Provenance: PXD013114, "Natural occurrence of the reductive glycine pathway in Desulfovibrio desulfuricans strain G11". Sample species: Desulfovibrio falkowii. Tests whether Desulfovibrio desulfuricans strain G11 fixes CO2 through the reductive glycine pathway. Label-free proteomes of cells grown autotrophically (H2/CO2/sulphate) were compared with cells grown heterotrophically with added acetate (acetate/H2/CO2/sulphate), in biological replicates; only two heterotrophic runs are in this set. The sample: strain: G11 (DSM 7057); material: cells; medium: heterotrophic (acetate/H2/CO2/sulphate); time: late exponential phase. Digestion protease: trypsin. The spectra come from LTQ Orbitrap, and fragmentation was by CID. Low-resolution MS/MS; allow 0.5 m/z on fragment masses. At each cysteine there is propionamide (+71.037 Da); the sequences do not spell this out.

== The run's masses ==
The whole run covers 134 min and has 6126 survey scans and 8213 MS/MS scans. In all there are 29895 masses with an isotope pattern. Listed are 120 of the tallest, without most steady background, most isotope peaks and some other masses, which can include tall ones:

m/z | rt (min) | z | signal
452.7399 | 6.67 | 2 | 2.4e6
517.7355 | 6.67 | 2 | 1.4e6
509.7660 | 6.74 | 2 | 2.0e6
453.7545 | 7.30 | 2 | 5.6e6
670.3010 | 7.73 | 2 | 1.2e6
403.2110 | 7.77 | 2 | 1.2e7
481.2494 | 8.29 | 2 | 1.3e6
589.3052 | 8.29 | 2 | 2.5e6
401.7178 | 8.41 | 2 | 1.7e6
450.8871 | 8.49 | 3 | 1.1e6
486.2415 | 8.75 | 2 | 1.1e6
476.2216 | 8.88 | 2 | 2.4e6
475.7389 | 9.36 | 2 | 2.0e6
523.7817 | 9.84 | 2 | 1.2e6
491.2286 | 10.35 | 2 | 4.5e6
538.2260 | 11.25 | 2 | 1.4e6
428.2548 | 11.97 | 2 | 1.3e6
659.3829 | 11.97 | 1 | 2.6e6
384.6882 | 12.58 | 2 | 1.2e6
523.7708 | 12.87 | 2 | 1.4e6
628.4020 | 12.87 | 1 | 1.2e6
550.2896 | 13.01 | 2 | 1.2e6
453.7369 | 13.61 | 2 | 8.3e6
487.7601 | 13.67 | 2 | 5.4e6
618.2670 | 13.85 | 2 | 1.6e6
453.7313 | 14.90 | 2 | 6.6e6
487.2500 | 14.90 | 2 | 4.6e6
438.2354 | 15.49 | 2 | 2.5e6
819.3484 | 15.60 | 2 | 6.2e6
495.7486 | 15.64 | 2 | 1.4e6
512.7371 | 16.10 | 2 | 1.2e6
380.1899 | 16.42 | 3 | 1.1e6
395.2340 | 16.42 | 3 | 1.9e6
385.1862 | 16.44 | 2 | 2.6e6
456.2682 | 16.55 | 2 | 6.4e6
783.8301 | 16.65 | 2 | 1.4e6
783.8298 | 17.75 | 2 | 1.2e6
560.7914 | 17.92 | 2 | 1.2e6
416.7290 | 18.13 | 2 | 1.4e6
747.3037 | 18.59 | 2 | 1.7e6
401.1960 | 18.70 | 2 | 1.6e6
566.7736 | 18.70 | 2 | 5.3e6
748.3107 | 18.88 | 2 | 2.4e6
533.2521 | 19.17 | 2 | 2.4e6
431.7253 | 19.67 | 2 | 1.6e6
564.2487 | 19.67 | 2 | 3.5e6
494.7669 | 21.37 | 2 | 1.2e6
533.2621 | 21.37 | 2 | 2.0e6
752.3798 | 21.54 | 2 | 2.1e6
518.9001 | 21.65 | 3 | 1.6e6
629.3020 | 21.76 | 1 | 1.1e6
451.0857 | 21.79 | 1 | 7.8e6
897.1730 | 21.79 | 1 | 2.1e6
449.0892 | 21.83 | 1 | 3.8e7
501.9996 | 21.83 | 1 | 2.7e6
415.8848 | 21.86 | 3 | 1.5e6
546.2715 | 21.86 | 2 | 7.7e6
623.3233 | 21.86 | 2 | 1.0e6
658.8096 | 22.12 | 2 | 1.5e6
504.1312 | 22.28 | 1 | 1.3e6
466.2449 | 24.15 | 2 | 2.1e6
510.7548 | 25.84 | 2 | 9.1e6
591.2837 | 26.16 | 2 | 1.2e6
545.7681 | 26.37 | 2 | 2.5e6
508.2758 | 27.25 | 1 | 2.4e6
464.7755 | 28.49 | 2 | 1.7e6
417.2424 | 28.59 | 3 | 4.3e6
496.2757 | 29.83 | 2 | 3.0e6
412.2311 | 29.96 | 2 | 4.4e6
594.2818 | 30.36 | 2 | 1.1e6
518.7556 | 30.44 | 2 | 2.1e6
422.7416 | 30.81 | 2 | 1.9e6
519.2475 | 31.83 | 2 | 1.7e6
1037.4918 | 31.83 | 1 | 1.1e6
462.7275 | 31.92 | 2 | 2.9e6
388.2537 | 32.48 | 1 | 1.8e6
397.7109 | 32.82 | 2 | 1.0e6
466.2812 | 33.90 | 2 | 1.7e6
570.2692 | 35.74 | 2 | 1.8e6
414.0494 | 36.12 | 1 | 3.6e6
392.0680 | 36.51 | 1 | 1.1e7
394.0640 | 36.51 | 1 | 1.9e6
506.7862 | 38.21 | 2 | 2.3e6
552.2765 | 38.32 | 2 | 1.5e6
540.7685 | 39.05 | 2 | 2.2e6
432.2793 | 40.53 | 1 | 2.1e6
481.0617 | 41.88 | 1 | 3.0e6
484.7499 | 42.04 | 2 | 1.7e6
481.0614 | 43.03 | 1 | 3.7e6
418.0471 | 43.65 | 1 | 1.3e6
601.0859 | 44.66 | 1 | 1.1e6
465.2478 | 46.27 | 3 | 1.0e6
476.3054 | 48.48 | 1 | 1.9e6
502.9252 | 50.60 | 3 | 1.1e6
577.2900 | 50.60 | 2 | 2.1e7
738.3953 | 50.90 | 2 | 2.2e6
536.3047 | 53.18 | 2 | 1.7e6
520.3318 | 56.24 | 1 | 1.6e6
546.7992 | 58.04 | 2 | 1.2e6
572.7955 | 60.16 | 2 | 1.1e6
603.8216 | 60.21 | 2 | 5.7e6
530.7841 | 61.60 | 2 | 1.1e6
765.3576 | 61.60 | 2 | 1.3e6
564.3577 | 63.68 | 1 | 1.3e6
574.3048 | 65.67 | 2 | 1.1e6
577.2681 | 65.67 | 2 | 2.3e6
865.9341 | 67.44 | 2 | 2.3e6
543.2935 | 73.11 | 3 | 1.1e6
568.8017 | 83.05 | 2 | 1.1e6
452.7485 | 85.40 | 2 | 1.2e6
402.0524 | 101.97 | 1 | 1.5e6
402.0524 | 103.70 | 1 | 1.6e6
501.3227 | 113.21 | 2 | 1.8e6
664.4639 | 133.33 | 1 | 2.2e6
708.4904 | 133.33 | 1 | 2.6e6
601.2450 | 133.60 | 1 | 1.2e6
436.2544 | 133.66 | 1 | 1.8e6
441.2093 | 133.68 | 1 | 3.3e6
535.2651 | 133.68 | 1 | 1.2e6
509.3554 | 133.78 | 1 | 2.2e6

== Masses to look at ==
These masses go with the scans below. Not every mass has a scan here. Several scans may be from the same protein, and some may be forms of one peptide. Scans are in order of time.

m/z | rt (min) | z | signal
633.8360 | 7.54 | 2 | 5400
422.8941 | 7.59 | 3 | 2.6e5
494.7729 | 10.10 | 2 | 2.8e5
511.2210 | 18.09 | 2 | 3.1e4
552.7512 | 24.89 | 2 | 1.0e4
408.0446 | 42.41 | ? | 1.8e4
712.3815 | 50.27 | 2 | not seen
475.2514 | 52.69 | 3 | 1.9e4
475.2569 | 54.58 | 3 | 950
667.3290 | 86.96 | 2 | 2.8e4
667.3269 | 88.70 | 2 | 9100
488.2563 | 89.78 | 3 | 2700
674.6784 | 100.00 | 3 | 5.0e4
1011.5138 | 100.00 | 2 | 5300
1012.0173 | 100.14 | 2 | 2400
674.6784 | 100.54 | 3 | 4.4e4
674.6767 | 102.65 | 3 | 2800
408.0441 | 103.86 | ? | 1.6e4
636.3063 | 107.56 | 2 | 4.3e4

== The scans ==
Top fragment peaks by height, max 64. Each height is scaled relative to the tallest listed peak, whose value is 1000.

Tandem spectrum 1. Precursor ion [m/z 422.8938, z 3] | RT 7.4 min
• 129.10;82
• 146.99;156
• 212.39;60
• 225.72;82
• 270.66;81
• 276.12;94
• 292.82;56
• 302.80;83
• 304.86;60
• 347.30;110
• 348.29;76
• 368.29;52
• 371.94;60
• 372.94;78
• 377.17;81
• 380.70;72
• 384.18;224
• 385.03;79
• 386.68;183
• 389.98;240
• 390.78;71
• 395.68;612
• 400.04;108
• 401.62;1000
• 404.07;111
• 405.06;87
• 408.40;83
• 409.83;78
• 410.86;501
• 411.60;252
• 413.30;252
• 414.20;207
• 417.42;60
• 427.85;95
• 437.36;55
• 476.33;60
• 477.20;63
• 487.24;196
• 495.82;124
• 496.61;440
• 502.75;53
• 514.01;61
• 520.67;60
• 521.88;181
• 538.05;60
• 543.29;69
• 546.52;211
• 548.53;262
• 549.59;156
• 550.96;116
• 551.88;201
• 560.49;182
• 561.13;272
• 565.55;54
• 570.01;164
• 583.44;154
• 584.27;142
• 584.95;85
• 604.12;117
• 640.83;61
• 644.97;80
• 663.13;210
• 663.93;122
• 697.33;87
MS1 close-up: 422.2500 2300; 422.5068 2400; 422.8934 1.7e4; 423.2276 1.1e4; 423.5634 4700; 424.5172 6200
Peak assignments: 146.99 = y1, 377.17 = y3, 560.49 = y10 2+, 476.33 = b4, 302.80 = b5 2+, 561.13 = b10 2+, 129.10 = y1-H2O, 276.12 = y2 or b2, 496.61 = y9 2+ or b9 2+
Possible peptides:
1. M[+15.9949]KSLKGTQTEK (fairly high)

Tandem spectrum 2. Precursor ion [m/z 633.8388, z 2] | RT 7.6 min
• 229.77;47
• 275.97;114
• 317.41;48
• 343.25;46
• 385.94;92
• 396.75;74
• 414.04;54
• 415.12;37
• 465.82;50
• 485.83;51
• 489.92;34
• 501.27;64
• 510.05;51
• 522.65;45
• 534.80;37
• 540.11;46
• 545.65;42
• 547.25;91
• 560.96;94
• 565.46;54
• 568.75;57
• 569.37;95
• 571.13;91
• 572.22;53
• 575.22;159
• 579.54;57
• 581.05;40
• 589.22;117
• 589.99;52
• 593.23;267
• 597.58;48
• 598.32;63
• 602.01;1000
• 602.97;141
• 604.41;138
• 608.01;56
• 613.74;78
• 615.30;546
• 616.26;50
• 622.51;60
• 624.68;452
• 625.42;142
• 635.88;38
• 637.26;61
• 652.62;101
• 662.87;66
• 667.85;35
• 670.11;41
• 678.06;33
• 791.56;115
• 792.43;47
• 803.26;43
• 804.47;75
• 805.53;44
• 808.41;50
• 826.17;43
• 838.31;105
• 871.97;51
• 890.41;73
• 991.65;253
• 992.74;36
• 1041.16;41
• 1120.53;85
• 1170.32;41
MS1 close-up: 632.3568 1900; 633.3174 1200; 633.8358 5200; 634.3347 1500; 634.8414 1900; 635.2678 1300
Peak assignments: 791.56 = y7, 604.41 = b5, 890.41 = b8, 1120.53 = b10, 589.22 = y5-NH3, 275.97 = b2 or y2, 991.65 = y9 or b9, 624.68 = p-H2O 2+, 792.43 = y7 isotope
Possible peptides:
1. M[+15.9949]KSLKGTQTEK (high)

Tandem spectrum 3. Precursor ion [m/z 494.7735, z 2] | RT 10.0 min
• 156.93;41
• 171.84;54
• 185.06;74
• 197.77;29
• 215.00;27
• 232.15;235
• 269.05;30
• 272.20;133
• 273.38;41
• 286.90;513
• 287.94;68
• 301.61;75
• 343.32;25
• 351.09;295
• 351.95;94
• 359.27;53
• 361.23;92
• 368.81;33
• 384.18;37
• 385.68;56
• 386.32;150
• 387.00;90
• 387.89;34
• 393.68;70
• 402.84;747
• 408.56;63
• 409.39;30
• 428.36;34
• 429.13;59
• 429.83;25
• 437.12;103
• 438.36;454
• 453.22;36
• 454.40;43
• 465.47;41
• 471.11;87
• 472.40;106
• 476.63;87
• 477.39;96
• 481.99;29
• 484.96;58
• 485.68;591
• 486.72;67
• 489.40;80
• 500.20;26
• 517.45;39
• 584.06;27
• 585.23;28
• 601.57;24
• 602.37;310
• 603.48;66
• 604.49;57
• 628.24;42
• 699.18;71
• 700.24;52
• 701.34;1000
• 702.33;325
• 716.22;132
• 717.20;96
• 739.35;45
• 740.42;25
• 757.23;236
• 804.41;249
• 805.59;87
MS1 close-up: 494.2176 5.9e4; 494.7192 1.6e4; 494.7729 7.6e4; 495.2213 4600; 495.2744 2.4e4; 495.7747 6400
Peak assignments: 232.15 = y2, 361.23 = y3, 489.40 = y4, 602.37 = y5, 804.41 = y7, 402.84 = y7 2+, 438.36 = y8 2+, 185.06 = b2, 272.20 = b3, 500.20 = b5, 739.35 = b7-H2O, 485.68 = p-H2O 2+, 603.48 = y5 isotope, 805.59 = y7 isotope
Possible peptides:
1. LASDIKEGR (high)

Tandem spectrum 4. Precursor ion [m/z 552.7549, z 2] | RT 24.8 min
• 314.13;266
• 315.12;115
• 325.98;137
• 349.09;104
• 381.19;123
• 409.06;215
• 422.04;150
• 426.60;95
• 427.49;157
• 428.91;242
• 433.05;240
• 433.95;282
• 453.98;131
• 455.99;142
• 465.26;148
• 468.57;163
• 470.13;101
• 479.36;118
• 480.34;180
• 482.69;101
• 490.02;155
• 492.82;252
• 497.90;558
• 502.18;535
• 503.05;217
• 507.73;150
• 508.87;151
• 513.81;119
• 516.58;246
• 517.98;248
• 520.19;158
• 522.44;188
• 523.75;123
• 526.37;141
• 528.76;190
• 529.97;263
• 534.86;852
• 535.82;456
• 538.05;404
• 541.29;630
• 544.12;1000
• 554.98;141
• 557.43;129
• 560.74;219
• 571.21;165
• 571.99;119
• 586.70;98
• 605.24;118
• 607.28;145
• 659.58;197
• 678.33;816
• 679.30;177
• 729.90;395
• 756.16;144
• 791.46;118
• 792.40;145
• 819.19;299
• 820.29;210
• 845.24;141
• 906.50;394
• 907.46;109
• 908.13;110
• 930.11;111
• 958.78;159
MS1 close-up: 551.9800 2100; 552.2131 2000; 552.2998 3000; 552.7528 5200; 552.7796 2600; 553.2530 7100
Peak assignments: 349.09 = y2, 607.28 = y4, 678.33 = y5, 791.46 = y6, 906.50 = y7, 502.18 = y8 2+, 314.13 = b3, 480.34 = b5-H2O, 544.12 = p-H2O 2+, 679.30 = y5 isotope, 907.46 = y7 isotope
Possible peptides:
1. TPDLAEECR (high)

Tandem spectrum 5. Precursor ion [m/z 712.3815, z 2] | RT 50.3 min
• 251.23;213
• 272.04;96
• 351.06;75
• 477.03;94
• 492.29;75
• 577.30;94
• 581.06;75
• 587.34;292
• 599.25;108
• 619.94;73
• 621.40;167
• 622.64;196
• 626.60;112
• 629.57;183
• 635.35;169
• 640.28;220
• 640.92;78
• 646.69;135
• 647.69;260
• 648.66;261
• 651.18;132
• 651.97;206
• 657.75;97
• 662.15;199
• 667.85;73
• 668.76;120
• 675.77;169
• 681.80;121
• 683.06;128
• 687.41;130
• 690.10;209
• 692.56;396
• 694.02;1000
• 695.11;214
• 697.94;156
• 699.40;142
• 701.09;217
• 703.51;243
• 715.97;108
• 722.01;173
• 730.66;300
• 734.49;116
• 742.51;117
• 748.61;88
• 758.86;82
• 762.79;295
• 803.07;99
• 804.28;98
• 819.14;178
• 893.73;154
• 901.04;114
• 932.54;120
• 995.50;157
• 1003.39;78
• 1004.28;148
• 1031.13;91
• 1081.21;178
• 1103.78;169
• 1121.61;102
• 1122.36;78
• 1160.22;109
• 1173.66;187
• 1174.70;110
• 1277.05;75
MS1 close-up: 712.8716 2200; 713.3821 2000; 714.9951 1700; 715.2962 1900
Peak assignments: 932.54 = y7, 1003.39 = y8, 1173.66 = y10, 587.34 = y10 2+, 251.23 = b2, 492.29 = b5, 621.40 = b6, 692.56 = b7, 1121.61 = b10, 703.51 = p-H2O 2+, 1174.70 = y10 isotope
Possible peptides:
1. HIAVAEAYHEKR (fairly high)

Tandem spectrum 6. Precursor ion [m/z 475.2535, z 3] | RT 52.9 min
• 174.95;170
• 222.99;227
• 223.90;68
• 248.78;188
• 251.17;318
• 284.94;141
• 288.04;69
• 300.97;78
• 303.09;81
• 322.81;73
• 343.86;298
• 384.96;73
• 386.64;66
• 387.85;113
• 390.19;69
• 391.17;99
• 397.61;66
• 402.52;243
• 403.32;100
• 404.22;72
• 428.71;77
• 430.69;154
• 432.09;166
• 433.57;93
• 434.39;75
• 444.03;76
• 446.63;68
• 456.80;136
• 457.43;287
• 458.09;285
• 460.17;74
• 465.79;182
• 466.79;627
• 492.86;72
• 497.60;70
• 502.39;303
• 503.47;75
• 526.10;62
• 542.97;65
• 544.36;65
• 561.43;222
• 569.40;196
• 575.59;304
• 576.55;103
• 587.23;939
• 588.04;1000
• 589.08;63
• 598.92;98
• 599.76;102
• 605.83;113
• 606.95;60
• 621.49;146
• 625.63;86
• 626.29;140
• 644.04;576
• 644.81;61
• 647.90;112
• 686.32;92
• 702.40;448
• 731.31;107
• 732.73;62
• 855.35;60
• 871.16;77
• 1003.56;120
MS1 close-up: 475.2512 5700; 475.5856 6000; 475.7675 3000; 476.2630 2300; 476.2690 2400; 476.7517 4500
The same neutral mass as scan 5, in a different charge state, but 3 min later. Recurring here: that scan's b2, b6, y8 and y10 2+.
Peak assignments: 174.95 = y1, 303.09 = y2, 432.09 = y3, 569.40 = y4, 402.52 = y6 2+, 466.79 = y7 2+, 1003.56 = y8, 502.39 = y8 2+, 587.23 = y10 2+, 644.04 = y11 2+, 251.17 = b2, 621.49 = b6, 855.35 = b8, 561.43 = b10 2+, 625.63 = b11 2+
Possible peptides:
1. HIAVAEAYHEKR (high)

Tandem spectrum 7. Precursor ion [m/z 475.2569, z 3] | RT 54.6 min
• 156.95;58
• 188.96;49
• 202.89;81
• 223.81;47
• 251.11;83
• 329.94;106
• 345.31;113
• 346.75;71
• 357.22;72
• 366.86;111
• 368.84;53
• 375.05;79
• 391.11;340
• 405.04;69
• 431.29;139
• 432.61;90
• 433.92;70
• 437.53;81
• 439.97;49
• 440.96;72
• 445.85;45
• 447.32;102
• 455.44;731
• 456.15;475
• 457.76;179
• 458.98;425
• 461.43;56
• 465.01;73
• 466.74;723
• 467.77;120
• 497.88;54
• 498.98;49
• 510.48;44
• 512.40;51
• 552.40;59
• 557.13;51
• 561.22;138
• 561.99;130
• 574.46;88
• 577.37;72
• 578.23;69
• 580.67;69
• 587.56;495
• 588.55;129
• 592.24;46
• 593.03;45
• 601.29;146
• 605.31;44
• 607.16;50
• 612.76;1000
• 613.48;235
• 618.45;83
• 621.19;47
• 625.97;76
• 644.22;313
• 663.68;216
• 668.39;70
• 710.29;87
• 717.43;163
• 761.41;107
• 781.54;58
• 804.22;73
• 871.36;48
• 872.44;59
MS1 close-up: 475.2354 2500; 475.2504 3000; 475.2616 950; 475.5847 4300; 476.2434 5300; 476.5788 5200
The same neutral mass as scan 5, at another charge, but 4 min later. The peaks in common include that scan's b2, b6 and y10 2+.
Peak assignments: 366.86 = y5 2+, 466.74 = y7 2+, 587.56 = y10 2+, 644.22 = y11 2+, 251.11 = b2, 621.19 = b6, 346.75 = b7 2+, 561.22 = b10 2+, 457.76 = y7-H2O 2+
Possible peptides:
1. HIAVAEAYHEKR (medium)

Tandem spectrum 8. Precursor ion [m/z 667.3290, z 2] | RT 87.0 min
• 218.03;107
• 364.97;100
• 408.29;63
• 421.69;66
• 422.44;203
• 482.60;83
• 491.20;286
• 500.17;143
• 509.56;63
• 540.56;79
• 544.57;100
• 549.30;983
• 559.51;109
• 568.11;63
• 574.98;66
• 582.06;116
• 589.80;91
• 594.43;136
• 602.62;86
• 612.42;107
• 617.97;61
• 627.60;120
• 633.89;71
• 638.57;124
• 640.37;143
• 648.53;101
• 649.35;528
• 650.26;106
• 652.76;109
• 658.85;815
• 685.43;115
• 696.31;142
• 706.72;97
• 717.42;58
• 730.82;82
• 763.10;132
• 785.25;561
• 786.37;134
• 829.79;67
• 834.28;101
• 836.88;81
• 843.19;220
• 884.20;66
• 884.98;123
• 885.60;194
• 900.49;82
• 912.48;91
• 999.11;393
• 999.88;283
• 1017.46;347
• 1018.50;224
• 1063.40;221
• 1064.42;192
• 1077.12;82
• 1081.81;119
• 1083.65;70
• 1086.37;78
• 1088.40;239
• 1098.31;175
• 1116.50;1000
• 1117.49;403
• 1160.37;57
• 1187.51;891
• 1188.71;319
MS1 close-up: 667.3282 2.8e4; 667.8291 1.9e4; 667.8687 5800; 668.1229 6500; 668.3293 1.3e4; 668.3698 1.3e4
Peak assignments: 218.03 = y2, 491.20 = y5, 785.25 = y7, 900.49 = y8, 1063.40 = y9, 549.30 = b4, 696.31 = b5, 843.19 = b6, 1017.46 = b8, 1116.50 = b9, 1187.51 = b10, 594.43 = b10 2+, 912.48 = b7-H2O, 786.37 = y7 isotope, 1018.50 = b8 isotope, 1117.49 = b9 isotope
Possible peptides:
1. NRYDFFSSVAK (high)

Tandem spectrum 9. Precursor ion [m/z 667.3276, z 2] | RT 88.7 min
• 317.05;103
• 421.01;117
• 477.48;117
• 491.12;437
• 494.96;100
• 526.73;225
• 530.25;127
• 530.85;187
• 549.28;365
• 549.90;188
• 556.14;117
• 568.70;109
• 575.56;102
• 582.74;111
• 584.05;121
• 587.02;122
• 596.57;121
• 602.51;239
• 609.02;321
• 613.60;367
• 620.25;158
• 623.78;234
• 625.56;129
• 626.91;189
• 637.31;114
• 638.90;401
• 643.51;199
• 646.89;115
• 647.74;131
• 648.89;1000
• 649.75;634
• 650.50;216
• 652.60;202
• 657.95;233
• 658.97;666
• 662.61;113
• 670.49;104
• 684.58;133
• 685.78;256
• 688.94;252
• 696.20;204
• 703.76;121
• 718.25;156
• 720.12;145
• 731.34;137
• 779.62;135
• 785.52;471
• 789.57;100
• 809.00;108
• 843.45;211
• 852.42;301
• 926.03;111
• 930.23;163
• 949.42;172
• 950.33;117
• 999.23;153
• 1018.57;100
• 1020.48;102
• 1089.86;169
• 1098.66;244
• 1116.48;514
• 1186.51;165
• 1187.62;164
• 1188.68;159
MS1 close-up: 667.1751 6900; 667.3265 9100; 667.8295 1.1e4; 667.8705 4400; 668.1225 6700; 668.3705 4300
Same precursor as scan 8, but 2 min later. Shared peaks include scan 8's b4, b5, b6, b9, y5 and y7.
Peak assignments: 317.05 = y3, 491.12 = y5, 785.52 = y7, 549.28 = b4, 696.20 = b5, 843.45 = b6, 930.23 = b7, 1116.48 = b9
Possible peptides:
1. NRYDFFSSVAK (high)

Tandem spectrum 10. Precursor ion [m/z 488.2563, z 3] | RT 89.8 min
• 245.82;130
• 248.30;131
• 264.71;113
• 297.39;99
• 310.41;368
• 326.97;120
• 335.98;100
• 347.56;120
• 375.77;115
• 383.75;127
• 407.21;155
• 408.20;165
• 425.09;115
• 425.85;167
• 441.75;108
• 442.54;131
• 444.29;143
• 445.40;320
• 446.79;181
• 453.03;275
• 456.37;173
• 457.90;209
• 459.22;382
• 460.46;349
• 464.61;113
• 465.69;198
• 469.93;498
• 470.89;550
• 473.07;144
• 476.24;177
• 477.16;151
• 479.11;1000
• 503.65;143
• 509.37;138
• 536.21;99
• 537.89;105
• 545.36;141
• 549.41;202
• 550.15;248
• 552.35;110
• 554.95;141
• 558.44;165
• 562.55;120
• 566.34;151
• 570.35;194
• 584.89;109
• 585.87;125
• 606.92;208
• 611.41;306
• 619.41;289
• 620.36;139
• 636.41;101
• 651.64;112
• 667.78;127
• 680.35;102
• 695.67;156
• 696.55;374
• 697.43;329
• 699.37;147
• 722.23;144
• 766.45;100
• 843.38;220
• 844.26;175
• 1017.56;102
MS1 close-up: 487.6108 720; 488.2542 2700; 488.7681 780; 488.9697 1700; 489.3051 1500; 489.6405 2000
Peak assignments: 445.40 = y4, 619.41 = y6, 310.41 = y6 2+, 766.45 = y7, 383.75 = y7 2+, 549.41 = b4, 696.55 = b5, 843.38 = b6, 465.69 = b7 2+, 1017.56 = b8, 509.37 = b8 2+, 620.36 = y6 isotope
Possible peptides:
1. NRYDFFSSVAKK via the M+1 peak (fairly high)

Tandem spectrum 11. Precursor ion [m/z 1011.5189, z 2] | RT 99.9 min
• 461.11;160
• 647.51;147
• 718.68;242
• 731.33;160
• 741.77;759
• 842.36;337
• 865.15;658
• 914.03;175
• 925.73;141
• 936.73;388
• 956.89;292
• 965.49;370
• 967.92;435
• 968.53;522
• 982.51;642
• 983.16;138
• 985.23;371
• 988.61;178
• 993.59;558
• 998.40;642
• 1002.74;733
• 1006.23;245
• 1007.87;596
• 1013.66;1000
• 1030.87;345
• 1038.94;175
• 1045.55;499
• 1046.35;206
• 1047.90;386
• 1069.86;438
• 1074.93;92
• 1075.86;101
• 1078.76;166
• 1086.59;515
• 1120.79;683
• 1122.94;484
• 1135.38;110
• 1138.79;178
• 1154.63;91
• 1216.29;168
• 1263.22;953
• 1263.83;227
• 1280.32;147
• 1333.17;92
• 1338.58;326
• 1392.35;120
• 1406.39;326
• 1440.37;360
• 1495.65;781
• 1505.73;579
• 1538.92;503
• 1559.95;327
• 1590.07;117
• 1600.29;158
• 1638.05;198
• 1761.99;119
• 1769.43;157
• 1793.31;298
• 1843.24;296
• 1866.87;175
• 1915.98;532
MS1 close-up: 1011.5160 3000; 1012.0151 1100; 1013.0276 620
Peak assignments: 461.11 = y4, 865.15 = y8, 1263.22 = y12, 1505.73 = y14, 983.16 = y18 2+, 985.23 = b9, 1086.59 = b10, 731.33 = a7, 1002.74 = p-H2O 2+
Possible peptides:
1. GTQTEKNILTAFAGESQAR (high)

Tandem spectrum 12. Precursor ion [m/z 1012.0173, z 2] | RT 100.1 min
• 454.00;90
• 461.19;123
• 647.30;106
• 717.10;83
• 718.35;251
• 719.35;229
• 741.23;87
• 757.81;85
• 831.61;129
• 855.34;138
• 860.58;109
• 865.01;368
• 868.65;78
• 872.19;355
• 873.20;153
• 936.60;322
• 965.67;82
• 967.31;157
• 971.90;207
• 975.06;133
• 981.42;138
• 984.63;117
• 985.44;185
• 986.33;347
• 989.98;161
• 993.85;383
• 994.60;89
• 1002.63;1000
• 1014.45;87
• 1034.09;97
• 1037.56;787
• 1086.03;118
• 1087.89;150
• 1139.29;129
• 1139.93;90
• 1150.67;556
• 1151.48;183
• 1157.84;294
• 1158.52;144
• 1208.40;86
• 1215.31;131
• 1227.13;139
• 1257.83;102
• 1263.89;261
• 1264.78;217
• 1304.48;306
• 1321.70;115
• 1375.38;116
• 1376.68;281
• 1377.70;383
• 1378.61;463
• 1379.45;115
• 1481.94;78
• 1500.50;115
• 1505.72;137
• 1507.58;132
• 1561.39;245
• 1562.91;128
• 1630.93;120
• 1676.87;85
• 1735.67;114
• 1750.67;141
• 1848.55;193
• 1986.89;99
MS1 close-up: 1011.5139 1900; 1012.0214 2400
Peak assignments: 461.19 = y4, 647.30 = y6, 718.35 = y7, 936.60 = y9, 1037.56 = y10, 1150.67 = y11, 1263.89 = y12, 1377.70 = y13, 1505.72 = y14, 1735.67 = y16, 868.65 = y16 2+, 872.19 = b8, 985.44 = b9, 1157.84 = b11, 1304.48 = b12, 717.10 = b14 2+, 741.23 = b7-H2O, 855.34 = b8-NH3, 1630.93 = b16-H2O, 1002.63 = p-H2O 2+, 873.20 = b8 isotope, 1151.48 = y11 isotope, 1264.78 = y12 isotope
Possible peptides:
1. GTQTEKNILTAFAGESQAR via the M+1 peak (high)

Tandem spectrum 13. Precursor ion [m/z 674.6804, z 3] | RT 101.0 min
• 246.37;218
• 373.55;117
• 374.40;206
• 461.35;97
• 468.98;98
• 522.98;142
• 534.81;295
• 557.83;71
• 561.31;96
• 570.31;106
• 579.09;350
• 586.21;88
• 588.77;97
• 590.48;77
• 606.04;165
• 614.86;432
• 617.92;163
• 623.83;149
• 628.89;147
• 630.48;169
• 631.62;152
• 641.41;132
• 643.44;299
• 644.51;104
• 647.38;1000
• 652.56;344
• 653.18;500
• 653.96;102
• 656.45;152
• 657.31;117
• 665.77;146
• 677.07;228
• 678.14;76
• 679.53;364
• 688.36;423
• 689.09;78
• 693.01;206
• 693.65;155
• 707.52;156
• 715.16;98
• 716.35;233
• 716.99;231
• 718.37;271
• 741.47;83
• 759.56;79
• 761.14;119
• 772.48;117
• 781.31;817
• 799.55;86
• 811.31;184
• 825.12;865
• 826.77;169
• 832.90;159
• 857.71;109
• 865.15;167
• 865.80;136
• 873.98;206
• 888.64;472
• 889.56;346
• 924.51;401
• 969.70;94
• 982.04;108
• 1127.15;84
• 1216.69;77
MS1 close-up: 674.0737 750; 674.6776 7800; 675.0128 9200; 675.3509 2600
Peak assignments: 246.37 = y2, 374.40 = y3, 461.35 = y4, 590.48 = y5, 647.38 = y6, 718.37 = y7, 468.98 = y9 2+, 759.56 = b7, 653.18 = b12 2+, 688.36 = b13 2+, 716.99 = b14 2+, 781.31 = b15 2+, 825.12 = b16 2+, 924.51 = b18 2+, 630.48 = y6-NH3, 741.47 = b7-H2O, 679.53 = b13-H2O 2+, 772.48 = b15-H2O 2+
Possible peptides:
1. GTQTEKNILTAFAGESQAR (high)

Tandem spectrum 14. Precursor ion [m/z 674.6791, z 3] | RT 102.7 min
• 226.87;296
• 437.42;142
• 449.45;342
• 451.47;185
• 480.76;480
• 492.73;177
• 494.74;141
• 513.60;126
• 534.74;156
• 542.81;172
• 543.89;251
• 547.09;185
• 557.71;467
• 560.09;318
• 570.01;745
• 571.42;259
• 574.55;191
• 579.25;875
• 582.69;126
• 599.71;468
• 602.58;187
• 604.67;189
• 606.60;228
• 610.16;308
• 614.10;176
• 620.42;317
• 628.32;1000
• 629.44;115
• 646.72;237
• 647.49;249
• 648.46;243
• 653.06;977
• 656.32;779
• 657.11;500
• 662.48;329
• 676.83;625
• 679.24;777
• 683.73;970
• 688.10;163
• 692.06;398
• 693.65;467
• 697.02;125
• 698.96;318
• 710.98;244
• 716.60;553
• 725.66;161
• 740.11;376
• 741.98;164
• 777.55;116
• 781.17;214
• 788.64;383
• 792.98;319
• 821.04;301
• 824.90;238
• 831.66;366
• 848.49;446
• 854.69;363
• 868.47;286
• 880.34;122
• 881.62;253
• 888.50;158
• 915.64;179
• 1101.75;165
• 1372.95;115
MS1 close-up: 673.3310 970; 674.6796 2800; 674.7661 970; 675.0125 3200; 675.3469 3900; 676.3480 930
The same precursor as scan 13, but 2 min later. The peaks in common include that scan's b12 2+, b16 2+ and y6.
Peak assignments: 647.49 = y6, 868.47 = y16 2+, 543.89 = b10 2+, 579.25 = b11 2+, 653.06 = b12 2+, 824.90 = b16 2+, 534.74 = b10-H2O 2+, 915.64 = b18-H2O 2+
Possible peptides:
1. GTQTEKNILTAFAGESQAR (fairly high)

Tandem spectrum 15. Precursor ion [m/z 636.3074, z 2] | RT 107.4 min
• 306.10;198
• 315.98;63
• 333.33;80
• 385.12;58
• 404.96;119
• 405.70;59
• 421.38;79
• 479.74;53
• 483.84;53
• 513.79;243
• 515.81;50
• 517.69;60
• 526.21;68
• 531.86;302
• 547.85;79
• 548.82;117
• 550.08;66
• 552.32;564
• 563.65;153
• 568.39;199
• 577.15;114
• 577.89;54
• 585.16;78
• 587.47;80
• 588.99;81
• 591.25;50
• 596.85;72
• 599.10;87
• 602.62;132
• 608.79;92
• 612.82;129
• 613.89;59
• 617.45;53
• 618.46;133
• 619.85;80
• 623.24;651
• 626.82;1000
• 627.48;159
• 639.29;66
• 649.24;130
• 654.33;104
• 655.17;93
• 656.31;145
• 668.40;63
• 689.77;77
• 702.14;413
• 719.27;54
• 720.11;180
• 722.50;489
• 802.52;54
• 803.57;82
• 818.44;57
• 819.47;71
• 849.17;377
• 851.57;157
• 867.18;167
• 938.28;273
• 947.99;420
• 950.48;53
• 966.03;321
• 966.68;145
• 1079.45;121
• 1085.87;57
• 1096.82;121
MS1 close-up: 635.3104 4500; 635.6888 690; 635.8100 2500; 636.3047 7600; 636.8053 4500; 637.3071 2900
Peak assignments: 404.96 = y3, 552.32 = y4, 623.24 = y5, 722.50 = y6, 851.57 = y7, 938.28 = y8, 550.08 = b5, 649.24 = b6, 720.11 = b7, 867.18 = b8, 315.98 = b3-H2O, 702.14 = b7-H2O, 1079.45 = b10-H2O, 306.10 = y2 or a3, 626.82 = p-H2O 2+
Possible peptides:
1. EGFSEVAFVMR (high)

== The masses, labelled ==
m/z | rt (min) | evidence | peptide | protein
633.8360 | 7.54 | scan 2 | M[+15.9949]KSLKGTQTEK | Rubrerythrin family protein (A0ABQ0E9H8)
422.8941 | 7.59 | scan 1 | M[+15.9949]KSLKGTQTEK | Rubrerythrin family protein (A0ABQ0E9H8)
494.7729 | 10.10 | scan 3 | LASDIKEGR | Rubrerythrin family protein (A0ABQ0E9H8)
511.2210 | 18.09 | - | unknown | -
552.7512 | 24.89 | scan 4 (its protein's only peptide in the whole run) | TPDLAEECR | folD (rests on one peptide)
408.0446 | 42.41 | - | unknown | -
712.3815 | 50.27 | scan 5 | HIAVAEAYHEKR | Rubrerythrin family protein (A0ABQ0E9H8)
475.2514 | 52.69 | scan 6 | HIAVAEAYHEKR | Rubrerythrin family protein (A0ABQ0E9H8)
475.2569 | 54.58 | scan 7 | HIAVAEAYHEKR (uncertain) | Rubrerythrin family protein (A0ABQ0E9H8), if the peptide is right
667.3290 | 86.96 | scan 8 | NRYDFFSSVAK | Rubrerythrin family protein (A0ABQ0E9H8)
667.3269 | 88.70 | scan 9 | NRYDFFSSVAK | Rubrerythrin family protein (A0ABQ0E9H8)
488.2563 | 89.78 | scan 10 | NRYDFFSSVAKK via the M+1 peak | Rubrerythrin family protein (A0ABQ0E9H8)
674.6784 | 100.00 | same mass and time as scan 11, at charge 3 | GTQTEKNILTAFAGESQAR | Rubrerythrin family protein (A0ABQ0E9H8)
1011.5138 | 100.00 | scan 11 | GTQTEKNILTAFAGESQAR | Rubrerythrin family protein (A0ABQ0E9H8)
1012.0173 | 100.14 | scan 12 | GTQTEKNILTAFAGESQAR via the M+1 peak | Rubrerythrin family protein (A0ABQ0E9H8)
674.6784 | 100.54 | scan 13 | GTQTEKNILTAFAGESQAR | Rubrerythrin family protein (A0ABQ0E9H8)
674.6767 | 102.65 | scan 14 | GTQTEKNILTAFAGESQAR | Rubrerythrin family protein (A0ABQ0E9H8)
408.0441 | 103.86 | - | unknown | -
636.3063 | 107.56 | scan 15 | EGFSEVAFVMR | Rubrerythrin family protein (A0ABQ0E9H8)

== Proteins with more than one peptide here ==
- Scans 1, 2, 3, 5, 6, 8, 9, 10, 11, 12, 13, 14 and 15: 7 peptides of Rubrerythrin family protein (Defa_19030, A0ABQ0E9H8). These scans cover residues 1-36, 112-134 and 138-146 of its 191 residues. Scan 7 may belong here too.